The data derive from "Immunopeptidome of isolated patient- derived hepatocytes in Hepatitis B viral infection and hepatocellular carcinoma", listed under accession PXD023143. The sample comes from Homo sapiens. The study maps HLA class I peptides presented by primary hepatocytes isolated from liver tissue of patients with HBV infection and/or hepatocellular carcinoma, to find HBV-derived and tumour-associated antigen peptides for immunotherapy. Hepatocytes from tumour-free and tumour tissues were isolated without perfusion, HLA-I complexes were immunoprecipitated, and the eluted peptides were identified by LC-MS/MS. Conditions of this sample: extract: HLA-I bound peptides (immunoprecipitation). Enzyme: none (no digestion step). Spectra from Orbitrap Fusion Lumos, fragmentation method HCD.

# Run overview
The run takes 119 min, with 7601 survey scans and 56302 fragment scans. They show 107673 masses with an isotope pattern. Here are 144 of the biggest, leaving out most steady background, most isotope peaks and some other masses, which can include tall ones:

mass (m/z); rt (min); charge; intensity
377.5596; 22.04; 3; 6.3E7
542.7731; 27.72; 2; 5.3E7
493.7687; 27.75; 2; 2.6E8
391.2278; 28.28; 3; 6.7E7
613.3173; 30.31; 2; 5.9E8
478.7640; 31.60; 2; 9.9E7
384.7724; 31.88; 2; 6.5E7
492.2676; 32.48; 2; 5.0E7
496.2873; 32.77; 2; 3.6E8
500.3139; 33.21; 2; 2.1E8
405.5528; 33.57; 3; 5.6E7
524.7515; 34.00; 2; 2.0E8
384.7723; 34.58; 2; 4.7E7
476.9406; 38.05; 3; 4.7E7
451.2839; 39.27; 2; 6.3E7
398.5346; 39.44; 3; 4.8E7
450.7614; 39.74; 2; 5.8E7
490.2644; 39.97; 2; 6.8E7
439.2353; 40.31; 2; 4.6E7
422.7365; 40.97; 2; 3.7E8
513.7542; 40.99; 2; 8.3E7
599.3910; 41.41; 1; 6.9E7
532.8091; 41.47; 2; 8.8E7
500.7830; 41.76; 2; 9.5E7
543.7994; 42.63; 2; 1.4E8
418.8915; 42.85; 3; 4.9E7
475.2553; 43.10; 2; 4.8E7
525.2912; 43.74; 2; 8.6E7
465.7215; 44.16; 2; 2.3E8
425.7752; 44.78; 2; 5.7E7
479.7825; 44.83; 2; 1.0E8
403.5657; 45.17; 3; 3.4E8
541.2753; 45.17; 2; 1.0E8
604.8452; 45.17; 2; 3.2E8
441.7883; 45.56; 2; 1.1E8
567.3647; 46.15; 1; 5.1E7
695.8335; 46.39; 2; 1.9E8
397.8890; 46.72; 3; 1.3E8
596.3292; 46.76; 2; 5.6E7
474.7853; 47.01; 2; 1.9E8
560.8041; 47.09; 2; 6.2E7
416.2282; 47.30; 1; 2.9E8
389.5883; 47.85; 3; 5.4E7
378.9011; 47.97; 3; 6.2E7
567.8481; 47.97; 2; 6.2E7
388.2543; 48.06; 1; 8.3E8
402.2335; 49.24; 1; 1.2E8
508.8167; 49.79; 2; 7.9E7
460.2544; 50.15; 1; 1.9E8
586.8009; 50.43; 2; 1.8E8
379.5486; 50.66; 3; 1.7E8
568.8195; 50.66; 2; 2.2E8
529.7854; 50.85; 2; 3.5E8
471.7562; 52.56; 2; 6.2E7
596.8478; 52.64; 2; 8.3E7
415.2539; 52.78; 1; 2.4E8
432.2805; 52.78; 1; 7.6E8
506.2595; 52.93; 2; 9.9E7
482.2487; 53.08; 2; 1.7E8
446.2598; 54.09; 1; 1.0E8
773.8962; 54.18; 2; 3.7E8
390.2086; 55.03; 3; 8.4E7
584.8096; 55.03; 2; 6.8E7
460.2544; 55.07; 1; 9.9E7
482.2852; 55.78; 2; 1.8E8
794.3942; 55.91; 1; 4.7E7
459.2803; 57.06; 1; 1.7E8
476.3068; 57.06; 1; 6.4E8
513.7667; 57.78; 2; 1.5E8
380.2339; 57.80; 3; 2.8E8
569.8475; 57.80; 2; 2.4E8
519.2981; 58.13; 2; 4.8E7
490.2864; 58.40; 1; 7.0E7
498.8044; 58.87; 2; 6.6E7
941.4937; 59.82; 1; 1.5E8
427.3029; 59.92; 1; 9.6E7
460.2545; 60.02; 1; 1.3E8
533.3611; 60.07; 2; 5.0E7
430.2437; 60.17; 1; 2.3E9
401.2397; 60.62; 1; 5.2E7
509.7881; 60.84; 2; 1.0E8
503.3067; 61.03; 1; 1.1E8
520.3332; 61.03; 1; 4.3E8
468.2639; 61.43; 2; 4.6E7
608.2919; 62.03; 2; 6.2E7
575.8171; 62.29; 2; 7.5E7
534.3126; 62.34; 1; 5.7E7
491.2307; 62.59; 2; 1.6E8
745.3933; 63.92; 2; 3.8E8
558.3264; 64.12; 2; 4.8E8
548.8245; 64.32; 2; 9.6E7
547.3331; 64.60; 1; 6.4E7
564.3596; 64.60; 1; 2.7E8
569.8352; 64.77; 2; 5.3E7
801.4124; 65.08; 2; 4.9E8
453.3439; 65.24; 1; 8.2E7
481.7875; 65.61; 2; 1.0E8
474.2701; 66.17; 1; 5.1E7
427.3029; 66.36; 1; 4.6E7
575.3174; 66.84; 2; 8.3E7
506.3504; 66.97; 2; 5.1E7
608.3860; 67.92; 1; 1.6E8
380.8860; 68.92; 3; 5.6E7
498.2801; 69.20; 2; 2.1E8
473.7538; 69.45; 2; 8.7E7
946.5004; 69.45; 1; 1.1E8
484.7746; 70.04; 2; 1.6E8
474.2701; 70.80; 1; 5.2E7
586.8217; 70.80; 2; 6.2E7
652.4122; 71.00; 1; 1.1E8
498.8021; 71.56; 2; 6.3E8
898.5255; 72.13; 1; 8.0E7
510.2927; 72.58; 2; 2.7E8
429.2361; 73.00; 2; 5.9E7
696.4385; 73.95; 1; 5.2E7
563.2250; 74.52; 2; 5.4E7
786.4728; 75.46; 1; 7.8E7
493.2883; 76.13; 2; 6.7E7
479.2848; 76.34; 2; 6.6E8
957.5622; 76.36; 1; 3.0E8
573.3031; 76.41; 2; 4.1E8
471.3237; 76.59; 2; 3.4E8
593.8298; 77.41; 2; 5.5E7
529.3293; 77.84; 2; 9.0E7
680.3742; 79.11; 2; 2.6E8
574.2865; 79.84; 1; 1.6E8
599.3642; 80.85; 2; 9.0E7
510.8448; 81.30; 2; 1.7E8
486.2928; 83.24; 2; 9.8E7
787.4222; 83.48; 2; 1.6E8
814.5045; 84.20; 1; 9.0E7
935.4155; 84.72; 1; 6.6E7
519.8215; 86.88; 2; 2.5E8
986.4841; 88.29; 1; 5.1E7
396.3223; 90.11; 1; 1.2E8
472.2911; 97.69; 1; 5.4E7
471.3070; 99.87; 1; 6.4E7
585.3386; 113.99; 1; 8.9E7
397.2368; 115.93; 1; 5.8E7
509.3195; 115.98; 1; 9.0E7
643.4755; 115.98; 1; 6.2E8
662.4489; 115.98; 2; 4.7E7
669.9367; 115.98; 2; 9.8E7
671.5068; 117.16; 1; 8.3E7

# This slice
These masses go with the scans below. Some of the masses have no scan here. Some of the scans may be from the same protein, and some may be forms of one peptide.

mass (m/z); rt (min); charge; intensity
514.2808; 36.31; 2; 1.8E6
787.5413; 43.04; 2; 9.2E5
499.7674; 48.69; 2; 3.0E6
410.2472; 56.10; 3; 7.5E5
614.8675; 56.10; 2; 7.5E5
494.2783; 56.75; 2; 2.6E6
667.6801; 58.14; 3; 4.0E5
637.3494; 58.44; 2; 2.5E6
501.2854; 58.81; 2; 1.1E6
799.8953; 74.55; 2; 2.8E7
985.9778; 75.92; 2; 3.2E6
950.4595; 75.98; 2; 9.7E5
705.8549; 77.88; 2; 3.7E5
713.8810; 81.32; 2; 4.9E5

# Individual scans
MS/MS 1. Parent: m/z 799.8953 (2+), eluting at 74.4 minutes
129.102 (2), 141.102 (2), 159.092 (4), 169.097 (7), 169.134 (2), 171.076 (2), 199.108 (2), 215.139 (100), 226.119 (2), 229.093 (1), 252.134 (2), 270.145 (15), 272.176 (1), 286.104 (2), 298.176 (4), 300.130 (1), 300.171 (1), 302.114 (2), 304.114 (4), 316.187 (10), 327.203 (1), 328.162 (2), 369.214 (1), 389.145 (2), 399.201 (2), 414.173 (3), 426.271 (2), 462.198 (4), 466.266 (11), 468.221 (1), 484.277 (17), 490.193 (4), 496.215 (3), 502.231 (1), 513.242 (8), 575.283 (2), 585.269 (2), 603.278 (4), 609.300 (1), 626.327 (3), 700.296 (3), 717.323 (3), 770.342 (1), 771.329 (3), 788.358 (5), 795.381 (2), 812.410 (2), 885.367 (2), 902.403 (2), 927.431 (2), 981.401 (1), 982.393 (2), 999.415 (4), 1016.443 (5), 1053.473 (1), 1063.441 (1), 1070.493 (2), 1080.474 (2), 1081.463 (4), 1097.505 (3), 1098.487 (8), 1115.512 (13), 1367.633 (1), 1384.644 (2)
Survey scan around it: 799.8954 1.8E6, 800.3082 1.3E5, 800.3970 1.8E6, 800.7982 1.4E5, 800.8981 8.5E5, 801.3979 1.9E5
What each peak is: y2 +PV = 215.139; y3 +T = 316.187; y5 +PA = 484.277; b3 +TSD = 304.114; b4 +W = 490.193; b5 +L = 603.278; b6 +N = 717.323; b7 +A = 788.358; b8 +N = 902.403; b9 +N = 1016.443; b10 +V = 1115.512; b13 +PAT = 1384.644; y3-H2O = 298.176; y4-H2O = 369.214; y5-H2O = 466.266; b2-H2O = 171.076; b3-H2O = 286.104; b5-H2O = 585.269; b6-NH3 = 700.296; b7-H2O = 770.342; b7-NH3 = 771.329; b8-NH3 = 885.367; b9-NH3 = 999.415; b10-H2O = 1097.505; b10-NH3 = 1098.487; b13-NH3 = 1367.633; a4 = 462.198; a5 = 575.283; int. PA-CO = 141.102; int. PA = 169.097; int. TP = 199.108; int. NN = 229.093; int. PAT-H2O = 252.134; int. PAT = 270.145; int. WL-CO = 272.176; int. NAN = 300.130; int. WL = 300.171; int. DW = 302.114; int. NNV = 328.162; int. SDW = 389.145; int. ANNV = 399.201; int. NANN = 414.173; int. SDWL = 502.231; imm(W) = 159.092
Putative peptide: TSDWLNANNVPATPV (firm)

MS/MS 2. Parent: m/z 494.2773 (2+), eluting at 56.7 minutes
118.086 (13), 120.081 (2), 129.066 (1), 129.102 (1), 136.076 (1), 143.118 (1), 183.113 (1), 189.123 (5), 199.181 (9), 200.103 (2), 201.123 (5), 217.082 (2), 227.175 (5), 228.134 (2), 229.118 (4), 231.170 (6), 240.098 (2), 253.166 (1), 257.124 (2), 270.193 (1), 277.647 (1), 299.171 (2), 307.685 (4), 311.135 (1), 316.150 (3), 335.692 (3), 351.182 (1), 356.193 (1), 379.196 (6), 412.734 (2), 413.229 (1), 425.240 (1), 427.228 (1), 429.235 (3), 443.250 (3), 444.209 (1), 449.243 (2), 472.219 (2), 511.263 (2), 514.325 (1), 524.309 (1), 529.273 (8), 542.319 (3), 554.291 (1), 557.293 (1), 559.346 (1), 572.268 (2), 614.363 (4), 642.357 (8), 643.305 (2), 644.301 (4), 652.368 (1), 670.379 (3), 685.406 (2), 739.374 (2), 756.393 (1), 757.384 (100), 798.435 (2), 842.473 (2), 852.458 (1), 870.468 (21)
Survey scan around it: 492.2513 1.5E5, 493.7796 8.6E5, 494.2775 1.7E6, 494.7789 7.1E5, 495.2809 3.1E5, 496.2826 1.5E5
What each peak is: y1 +V = 118.086; y2 +L = 231.170; b2 +IR = 270.193; b5 +DGS = 529.273; b6 +I = 642.357; b7 +D = 757.384; b7^2+ = 379.196; b8 +L = 870.468; b2-NH3 = 253.166; b5-H2O = 511.263; b7-H2O = 739.374; b8-H2O = 852.458; b8-NH3^2+ = 427.228; a6 = 614.363; a8 = 842.473; int. SI-H2O = 183.113; int. SI = 201.123; int. ID = 229.118; int. SID = 316.150; int. SIDL = 429.235
Putative peptide: IRDGSIDLV (firm)

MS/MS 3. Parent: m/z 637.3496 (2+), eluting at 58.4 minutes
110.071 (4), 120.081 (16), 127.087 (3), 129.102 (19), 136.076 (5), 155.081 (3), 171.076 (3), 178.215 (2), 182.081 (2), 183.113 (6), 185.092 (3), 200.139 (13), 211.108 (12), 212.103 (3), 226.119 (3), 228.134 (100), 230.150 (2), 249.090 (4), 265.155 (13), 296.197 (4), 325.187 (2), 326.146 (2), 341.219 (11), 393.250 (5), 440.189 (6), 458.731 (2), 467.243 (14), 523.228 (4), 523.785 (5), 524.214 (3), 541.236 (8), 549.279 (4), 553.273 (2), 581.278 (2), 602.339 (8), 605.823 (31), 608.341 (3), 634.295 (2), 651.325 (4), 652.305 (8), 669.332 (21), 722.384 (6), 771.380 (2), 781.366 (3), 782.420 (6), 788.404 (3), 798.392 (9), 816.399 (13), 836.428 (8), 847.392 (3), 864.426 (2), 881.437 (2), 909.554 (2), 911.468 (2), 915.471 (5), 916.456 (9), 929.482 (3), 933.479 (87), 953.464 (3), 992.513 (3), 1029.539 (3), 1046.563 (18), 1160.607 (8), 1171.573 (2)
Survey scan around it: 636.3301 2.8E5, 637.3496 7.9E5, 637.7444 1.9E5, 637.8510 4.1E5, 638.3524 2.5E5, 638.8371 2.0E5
What each peak is: y2 +FV = 265.155; y3 +K = 393.250; y5 +NT = 608.341; y6 +N = 722.384; y7 +N = 836.428; y8 +P = 933.479; y8^2+ = 467.243; y9 +L = 1046.563; y9^2+ = 523.785; y10 +N = 1160.607; b2 +IN = 228.134; b3 +L = 341.219; y8-H2O = 915.471; y8-NH3 = 916.456; y8-NH3^2+ = 458.731; y9-NH3 = 1029.539; b2-NH3 = 211.108; b8-NH3 = 864.426; b9-NH3 = 992.513; a2 = 200.139; int. PN = 212.103; int. TK = 230.150; int. NLP = 325.187; int. PNN = 326.146; int. PNNN = 440.189; int. PNNNT = 541.236; int. PNNNTK = 669.332; imm(F) = 120.081
Putative peptide: INLPNNNTKFV (firm)

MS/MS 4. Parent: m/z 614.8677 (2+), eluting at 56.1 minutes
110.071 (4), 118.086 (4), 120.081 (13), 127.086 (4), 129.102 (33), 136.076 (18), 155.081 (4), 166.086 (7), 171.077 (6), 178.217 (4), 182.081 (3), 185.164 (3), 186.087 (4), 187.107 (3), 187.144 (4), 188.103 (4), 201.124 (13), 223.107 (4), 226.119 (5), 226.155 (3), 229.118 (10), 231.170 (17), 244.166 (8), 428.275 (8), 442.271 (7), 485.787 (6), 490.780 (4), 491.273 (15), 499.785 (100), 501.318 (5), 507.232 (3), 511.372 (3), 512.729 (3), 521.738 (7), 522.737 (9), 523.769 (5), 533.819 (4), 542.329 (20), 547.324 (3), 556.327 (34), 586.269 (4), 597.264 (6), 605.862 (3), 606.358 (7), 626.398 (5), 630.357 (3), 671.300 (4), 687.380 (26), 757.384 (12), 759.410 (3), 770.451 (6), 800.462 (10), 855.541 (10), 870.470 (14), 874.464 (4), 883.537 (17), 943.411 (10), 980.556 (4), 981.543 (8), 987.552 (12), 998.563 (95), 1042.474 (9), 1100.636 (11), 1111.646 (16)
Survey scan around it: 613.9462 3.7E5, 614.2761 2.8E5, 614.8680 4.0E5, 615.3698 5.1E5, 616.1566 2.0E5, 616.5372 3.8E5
Compared with scan 2, this peptide measures about 241.18 Da heavier. The peaks in common include scan 2's y1 and y2. Shifted by that mass, divided by the ion's charge: that scan's b2 to 511.372 (b4 here), b5 to 770.451 (b7 here), b6 to 883.537 (b8 here), b7 to 998.563 (b9 here), b7^2+ to 499.785 (b9^2+ here).
What each peak is: y1 +V = 118.086; y2 +L = 231.170; y8 = 874.464; y9 +I = 987.552; y10 +L = 1100.636; b4 = 511.372; b5 +D = 626.398; b7 +GS = 770.451; b8 +I = 883.537; b8^2+ = 442.271; b9 +D = 998.563; b9^2+ = 499.785; b10 +L = 1111.646; b10^2+ = 556.327; b9-H2O = 980.556; b9-NH3 = 981.543; b9-H2O^2+ = 490.780; b9-NH3^2+ = 491.273; b10-H2O^2+ = 547.324; a8 = 855.541; precursor-H2O^2+ = 605.862; precursor-NH3^2+ = 606.358; int. SI = 201.124; int. ID = 229.118
Putative peptide: KLIRDGSIDLV (firm)

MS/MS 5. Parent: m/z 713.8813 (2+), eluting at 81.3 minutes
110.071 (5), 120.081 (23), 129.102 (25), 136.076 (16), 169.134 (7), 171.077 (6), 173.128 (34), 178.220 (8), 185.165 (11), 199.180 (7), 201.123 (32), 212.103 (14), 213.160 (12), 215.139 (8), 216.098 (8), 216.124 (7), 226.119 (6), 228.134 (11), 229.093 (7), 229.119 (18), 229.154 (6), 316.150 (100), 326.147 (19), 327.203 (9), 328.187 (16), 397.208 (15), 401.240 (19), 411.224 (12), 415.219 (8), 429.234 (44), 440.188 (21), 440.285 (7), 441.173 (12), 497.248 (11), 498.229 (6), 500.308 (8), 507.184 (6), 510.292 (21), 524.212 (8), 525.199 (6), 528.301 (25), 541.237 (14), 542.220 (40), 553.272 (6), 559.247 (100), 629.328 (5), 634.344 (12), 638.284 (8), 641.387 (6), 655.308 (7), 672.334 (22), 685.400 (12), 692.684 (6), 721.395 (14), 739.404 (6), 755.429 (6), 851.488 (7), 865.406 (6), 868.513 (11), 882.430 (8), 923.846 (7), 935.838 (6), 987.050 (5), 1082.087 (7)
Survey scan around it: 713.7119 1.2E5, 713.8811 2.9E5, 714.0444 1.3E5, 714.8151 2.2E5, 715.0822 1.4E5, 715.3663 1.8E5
What each peak is: y5 = 559.247; y6 +L = 672.334; b2 +SI = 201.123; b3 +D = 316.150; b4 +L = 429.234; b5 +V = 528.301; b6 +I = 641.387; b7 +N = 755.429; b8 +L = 868.513; y2-H2O = 216.098; y5-H2O = 541.237; y5-NH3 = 542.220; y6-NH3 = 655.308; y8-NH3 = 882.430; b4-H2O = 411.224; b5-H2O = 510.292; b8-NH3 = 851.488; a2 = 173.128; a4 = 401.240; a5 = 500.308; int. LV-CO = 185.165; int. PN = 212.103; int. LV = 213.160; int. IN = 228.134; int. NN = 229.093; int. ID = 229.119; int. PNN = 326.147; int. VIN = 327.203; int. DLV = 328.187; int. PNNN = 440.188; int. LVIN = 440.285
Putative peptide: SIDLVINLPNNNT (firm)

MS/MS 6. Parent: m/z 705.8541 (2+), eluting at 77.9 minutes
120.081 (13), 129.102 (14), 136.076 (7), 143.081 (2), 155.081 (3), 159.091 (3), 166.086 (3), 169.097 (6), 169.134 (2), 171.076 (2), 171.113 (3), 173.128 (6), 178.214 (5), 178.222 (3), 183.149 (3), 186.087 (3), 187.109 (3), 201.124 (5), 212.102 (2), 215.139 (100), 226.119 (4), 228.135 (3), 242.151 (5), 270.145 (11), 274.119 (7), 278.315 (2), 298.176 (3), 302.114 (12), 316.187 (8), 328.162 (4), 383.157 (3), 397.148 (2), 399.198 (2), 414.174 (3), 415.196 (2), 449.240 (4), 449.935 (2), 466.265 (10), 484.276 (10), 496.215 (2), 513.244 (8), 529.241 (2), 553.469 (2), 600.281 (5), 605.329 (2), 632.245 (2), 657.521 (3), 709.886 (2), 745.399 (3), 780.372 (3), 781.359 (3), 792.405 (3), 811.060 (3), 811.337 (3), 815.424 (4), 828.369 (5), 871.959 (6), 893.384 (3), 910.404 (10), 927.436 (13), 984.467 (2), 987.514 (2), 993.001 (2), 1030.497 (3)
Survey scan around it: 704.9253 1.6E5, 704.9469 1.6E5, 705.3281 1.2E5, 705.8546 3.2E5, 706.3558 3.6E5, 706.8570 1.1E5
Against scan 1, this peptide measures about 188.08 Da lighter. Shared peaks include that scan's y2, y3 and y5. Moved by the same mass: scan 1's b4 to 302.114 (b2 here), b5 to 415.196 (b3 here), b6 to 529.241 (b4 here), b7 to 600.281 (b5 here), b9 to 828.369 (b7 here).
What each peak is: y2 +PV = 215.139; y3 +T = 316.187; y5 +PA = 484.276; b2 +DW = 302.114; b3 +L = 415.196; b4 +N = 529.241; b5 +A = 600.281; b7 +NN = 828.369; b8 +V = 927.436; y3-H2O = 298.176; y5-H2O = 466.265; b7-NH3 = 811.337; b8-NH3 = 910.404; a2 = 274.119; int. PA = 169.097; int. NA = 186.087; int. LN = 228.135; int. PAT = 270.145; int. NNV = 328.162; int. ANNV = 399.198; int. NANN = 414.174; imm(W) = 159.091
Putative peptide: DWLNANNVPATPV (firm)

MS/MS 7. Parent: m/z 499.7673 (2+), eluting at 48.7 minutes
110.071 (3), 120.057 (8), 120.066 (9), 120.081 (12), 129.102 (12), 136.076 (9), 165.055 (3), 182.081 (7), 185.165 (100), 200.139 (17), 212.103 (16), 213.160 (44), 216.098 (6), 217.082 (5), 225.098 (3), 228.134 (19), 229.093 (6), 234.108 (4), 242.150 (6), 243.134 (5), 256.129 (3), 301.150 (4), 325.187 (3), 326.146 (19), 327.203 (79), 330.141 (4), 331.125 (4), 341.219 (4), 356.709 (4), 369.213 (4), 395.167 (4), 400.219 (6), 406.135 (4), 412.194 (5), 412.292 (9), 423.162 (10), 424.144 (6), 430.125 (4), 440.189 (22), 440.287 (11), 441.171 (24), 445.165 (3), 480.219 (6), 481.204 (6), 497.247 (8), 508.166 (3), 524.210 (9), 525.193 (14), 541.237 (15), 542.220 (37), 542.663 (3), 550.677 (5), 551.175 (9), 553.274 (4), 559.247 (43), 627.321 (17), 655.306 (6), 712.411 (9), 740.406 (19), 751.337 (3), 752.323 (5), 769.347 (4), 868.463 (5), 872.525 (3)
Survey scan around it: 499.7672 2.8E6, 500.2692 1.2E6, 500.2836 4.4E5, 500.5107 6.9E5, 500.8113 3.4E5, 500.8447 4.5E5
Compared with scan 5, the neutral mass is about 428.23 Da lighter. The peaks in common include scan 5's y5. Moved by the same mass: scan 5's b6 to 213.160 (b2 here), b7 to 327.203 (b3 here), b8 to 440.287 (b4 here).
What each peak is: y1 +T = 120.066; y2 +N = 234.108; y5 +PNN = 559.247; b2 +VI = 213.160; b3 +N = 327.203; b4 +L = 440.287; y2-H2O = 216.098; y2-NH3 = 217.082; y3-H2O = 330.141; y3-NH3 = 331.125; y4-NH3 = 445.165; y5-H2O = 541.237; y5-NH3 = 542.220; y6-NH3 = 655.306; y7-NH3 = 769.347; a2 = 185.165; a4 = 412.292; int. IN-CO = 200.139; int. PN = 212.103; int. IN = 228.134; int. NN = 229.093; int. NLP = 325.187; int. PNN = 326.146; int. INL = 341.219; int. PNNN = 440.189
Putative peptide: VINLPNNNT (firm)

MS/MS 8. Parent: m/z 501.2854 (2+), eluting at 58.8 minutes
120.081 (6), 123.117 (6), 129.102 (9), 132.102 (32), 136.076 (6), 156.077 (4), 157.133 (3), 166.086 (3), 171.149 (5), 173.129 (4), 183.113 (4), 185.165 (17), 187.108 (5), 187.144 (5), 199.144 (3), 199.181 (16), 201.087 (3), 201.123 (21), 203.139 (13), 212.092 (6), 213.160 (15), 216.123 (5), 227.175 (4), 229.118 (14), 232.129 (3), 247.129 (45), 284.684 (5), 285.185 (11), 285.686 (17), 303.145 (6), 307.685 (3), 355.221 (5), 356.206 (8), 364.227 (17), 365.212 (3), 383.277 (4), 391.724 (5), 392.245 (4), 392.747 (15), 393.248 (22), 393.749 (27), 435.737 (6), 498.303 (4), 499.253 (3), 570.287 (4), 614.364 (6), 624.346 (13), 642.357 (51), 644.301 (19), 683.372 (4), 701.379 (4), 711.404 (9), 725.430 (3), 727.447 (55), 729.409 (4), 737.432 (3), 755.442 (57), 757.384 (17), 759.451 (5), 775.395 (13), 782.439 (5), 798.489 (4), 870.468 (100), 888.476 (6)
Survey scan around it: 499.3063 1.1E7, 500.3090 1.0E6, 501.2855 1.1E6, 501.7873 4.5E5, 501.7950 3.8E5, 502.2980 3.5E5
What each peak is: y1 +L = 132.102; y2 +D = 247.129; y7 = 775.395; y8 +I = 888.476; b2 +LI = 227.175; b3 +R = 383.277; b4 +D = 498.303; b6 +GS = 642.357; b7 +I = 755.442; b8 +D = 870.468; b8^2+ = 435.737; y2-H2O = 229.118; y7-H2O = 757.384; b6-H2O = 624.346; b7-H2O = 737.432; a2 = 199.181; a6 = 614.364; a7 = 727.447; int. SI-CO = 173.129; int. SI-H2O = 183.113; int. SI = 201.123
Putative peptide: LIRDGSIDL (firm)

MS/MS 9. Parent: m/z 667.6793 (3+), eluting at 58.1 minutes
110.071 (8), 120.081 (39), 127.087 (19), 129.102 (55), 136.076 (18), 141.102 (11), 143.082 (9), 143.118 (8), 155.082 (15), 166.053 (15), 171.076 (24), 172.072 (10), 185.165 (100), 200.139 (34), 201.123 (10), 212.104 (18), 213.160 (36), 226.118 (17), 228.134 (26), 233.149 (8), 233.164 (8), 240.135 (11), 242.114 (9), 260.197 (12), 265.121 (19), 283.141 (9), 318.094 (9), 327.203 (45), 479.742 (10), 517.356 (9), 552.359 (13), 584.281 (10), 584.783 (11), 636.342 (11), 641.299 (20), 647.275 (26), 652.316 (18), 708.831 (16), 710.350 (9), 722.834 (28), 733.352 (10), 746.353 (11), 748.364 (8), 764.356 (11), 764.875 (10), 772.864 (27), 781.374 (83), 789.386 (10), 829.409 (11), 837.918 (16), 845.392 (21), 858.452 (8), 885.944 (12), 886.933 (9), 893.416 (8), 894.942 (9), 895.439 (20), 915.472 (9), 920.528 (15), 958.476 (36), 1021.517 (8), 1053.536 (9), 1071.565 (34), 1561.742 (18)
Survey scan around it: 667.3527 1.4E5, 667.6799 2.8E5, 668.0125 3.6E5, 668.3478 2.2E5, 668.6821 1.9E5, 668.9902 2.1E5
Against scan 7, the neutral mass is about 1002.50 Da heavier. Shared peaks include that scan's b2 and b3. Shifted by that mass: that scan's y5 to 1561.742 (y13 here).
What each peak is: y5 = 647.275; y6 +V = 746.353; y7 +F = 893.416; y8 +K = 1021.517; y13 = 1561.742; y13^2+ = 781.374; y14^2+ +L = 837.918; y15^2+ +N = 894.942; b2 +VI = 213.160; b3 +N = 327.203; y13-NH3^2+ = 772.864; y14-NH3^2+ = 829.409; a2 = 185.165; imm(H) = 110.071; imm(F) = 120.081; imm(Y) = 136.076
Putative peptide: VINLPNNNTKFVHDNYV (good)

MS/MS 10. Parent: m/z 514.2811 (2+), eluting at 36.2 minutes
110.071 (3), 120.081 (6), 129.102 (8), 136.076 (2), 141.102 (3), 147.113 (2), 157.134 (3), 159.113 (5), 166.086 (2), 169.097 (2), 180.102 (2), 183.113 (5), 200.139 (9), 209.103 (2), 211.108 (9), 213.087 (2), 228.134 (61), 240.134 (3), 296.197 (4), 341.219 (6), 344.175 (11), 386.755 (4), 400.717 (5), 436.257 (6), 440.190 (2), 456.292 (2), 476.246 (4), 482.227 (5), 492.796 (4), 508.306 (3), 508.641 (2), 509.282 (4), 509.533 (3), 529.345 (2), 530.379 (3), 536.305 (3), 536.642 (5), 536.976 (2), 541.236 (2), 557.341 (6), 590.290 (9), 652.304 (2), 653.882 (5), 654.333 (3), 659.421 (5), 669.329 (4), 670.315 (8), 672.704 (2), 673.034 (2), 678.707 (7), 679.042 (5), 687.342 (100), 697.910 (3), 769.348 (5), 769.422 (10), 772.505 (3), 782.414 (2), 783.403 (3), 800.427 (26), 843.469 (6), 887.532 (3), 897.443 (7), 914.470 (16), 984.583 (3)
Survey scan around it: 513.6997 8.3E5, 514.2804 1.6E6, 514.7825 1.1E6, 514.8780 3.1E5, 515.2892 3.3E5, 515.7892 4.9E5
Relative to scan 3, this peptide measures about 246.14 Da lighter. The peaks in common include scan 3's b2 and b3. Moved by the same mass, divided by the ion's charge: scan 3's y3 to 147.113 (y1 here), y6 to 476.246 (y4 here), y7 to 590.290 (y5 here), y8 to 687.342 (y6 here), y8^2+ to 344.175 (y6^2+ here).
What each peak is: y1 +K = 147.113; y4 +NNT = 476.246; y5 +N = 590.290; y6 +P = 687.342; y6^2+ = 344.175; y7 +L = 800.427; y7^2+ = 400.717; y8 +N = 914.470; b2 +IN = 228.134; b3 +L = 341.219; y1-H2O = 129.102; y6-H2O = 669.329; y6-NH3 = 670.315; y7-H2O = 782.414; y7-NH3 = 783.403; y8-NH3 = 897.443; b2-NH3 = 211.108; a2 = 200.139; int. PNNN = 440.190; int. PNNNT = 541.236
Putative peptide: INLPNNNTK (firm)

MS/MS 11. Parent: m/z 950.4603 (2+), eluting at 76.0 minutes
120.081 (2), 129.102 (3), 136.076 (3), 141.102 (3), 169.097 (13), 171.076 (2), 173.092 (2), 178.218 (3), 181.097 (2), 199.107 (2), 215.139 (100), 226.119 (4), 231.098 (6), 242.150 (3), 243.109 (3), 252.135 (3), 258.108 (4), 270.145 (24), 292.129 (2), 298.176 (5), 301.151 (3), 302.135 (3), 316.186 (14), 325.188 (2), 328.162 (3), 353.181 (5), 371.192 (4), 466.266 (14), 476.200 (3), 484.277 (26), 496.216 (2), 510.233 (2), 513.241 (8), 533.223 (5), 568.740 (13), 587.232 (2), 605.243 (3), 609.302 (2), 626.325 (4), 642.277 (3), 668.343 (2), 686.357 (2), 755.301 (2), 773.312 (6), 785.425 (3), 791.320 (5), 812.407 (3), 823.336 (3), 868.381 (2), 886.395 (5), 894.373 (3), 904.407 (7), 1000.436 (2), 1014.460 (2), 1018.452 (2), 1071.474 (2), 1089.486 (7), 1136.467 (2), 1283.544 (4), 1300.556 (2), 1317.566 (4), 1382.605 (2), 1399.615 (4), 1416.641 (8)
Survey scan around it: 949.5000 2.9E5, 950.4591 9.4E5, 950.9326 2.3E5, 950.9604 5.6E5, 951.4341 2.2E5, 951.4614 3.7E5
Against scan 1, this peptide measures about 301.13 Da heavier. The peaks in common include scan 1's y2, y3 and y5. Moved by the same mass: scan 1's b3 to 605.243 (b6 here), b4 to 791.320 (b7 here), b5 to 904.407 (b8 here), b6 to 1018.452 (b9 here), b7 to 1089.486 (b10 here).
What each peak is: y2 +PV = 215.139; y3 +T = 316.186; y5 +PA = 484.277; b2 +TE = 231.098; b3 +A = 302.135; b6 +TSD = 605.243; b7 +W = 791.320; b8 +L = 904.407; b9 +N = 1018.452; b10 +A = 1089.486; b12 +NN = 1317.566; b13 +V = 1416.641; y3-H2O = 298.176; y5-H2O = 466.266; b6-H2O = 587.232; b7-H2O = 773.312; b8-H2O = 886.395; b9-H2O = 1000.436; b10-H2O = 1071.474; b12-NH3 = 1300.556; b13-NH3 = 1399.615; int. PA-CO = 141.102; int. PA = 169.097; int. AT = 173.092; int. TP-H2O = 181.097; int. TP = 199.107; int. PAT-H2O = 252.135; int. PAT = 270.145; int. NNV = 328.162
Putative peptide: TEATSDWLNANNVPATPV (firm)

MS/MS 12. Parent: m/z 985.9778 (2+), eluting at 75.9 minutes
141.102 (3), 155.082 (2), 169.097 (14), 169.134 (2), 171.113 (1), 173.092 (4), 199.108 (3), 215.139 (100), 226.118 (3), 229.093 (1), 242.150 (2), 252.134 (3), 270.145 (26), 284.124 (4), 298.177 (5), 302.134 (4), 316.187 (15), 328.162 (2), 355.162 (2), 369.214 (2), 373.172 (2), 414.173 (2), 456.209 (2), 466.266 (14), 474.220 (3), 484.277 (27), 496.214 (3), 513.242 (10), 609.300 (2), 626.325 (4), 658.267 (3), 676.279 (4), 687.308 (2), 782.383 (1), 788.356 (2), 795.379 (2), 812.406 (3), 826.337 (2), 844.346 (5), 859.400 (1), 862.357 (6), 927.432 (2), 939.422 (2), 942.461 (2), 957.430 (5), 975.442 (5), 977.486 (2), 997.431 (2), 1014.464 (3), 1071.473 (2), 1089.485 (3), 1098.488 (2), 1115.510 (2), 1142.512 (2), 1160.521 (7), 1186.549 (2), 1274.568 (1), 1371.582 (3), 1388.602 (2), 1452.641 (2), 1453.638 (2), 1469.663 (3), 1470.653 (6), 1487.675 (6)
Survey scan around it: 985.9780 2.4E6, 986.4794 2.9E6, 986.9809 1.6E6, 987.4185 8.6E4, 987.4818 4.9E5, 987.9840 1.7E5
Against scan 11, the neutral mass is about 71.04 Da heavier. Shared peaks include scan 11's y2, y3 and y5. Shifted by that mass: scan 11's b2 to 302.134 (b3 here), b3 to 373.172 (b4 here), b6 to 676.279 (b7 here), b7 to 862.357 (b8 here), b8 to 975.442 (b9 here).
What each peak is: y2 +PV = 215.139; y3 +T = 316.187; y5 +PA = 484.277; b2 +AT = 173.092; b3 +E = 302.134; b4 +A = 373.172; b5 +T = 474.220; b7 +SD = 676.279; b8 +W = 862.357; b9 +L = 975.442; b10 +N = 1089.485; b11 +A = 1160.521; b12 +N = 1274.568; b13 +N = 1388.602; b14 +V = 1487.675; y3-H2O = 298.177; y4-H2O = 369.214; y5-H2O = 466.266; b2-H2O = 155.082; b3-H2O = 284.124; b4-H2O = 355.162; b5-H2O = 456.209; b7-H2O = 658.267; b8-H2O = 844.346; b9-H2O = 957.430; b10-H2O = 1071.473; b11-H2O = 1142.512; b13-NH3 = 1371.582; b14-H2O = 1469.663; b14-NH3 = 1470.653; int. PA-CO = 141.102; int. PA = 169.097; int. TP-CO = 171.113; int. TP = 199.108; int. NN = 229.093; int. PAT-H2O = 252.134; int. PAT = 270.145; int. NNV = 328.162; int. NANN = 414.173
Putative peptide: ATEATSDWLNANNVPATPV (firm)

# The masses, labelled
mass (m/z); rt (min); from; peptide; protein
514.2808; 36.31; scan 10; INLPNNNTK; CPS1
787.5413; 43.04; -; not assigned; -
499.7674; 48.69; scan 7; VINLPNNNT; CPS1
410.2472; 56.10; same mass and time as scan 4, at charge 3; KLIRDGSIDLV; CPS1
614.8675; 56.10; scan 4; KLIRDGSIDLV; CPS1
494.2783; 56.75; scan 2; IRDGSIDLV; CPS1
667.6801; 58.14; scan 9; VINLPNNNTKFVHDNYV; CPS1
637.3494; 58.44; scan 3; INLPNNNTKFV; CPS1
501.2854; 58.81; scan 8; LIRDGSIDL; CPS1
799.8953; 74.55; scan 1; TSDWLNANNVPATPV; CPS1
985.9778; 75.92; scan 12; ATEATSDWLNANNVPATPV; CPS1
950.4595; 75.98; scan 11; TEATSDWLNANNVPATPV; CPS1
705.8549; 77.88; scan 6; DWLNANNVPATPV; CPS1
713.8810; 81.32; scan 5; SIDLVINLPNNNT; CPS1

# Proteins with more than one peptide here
- Scans 1, 2, 3, 4, 5, 6, 7, 8, 9, 10, 11 and 12: 12 peptides of Carbamoyl-phosphate synthase [ammonia], mitochondrial (CPS1, P31327). These scans cover residues 1390-1408 and 1425-1451 of its 1500 residues.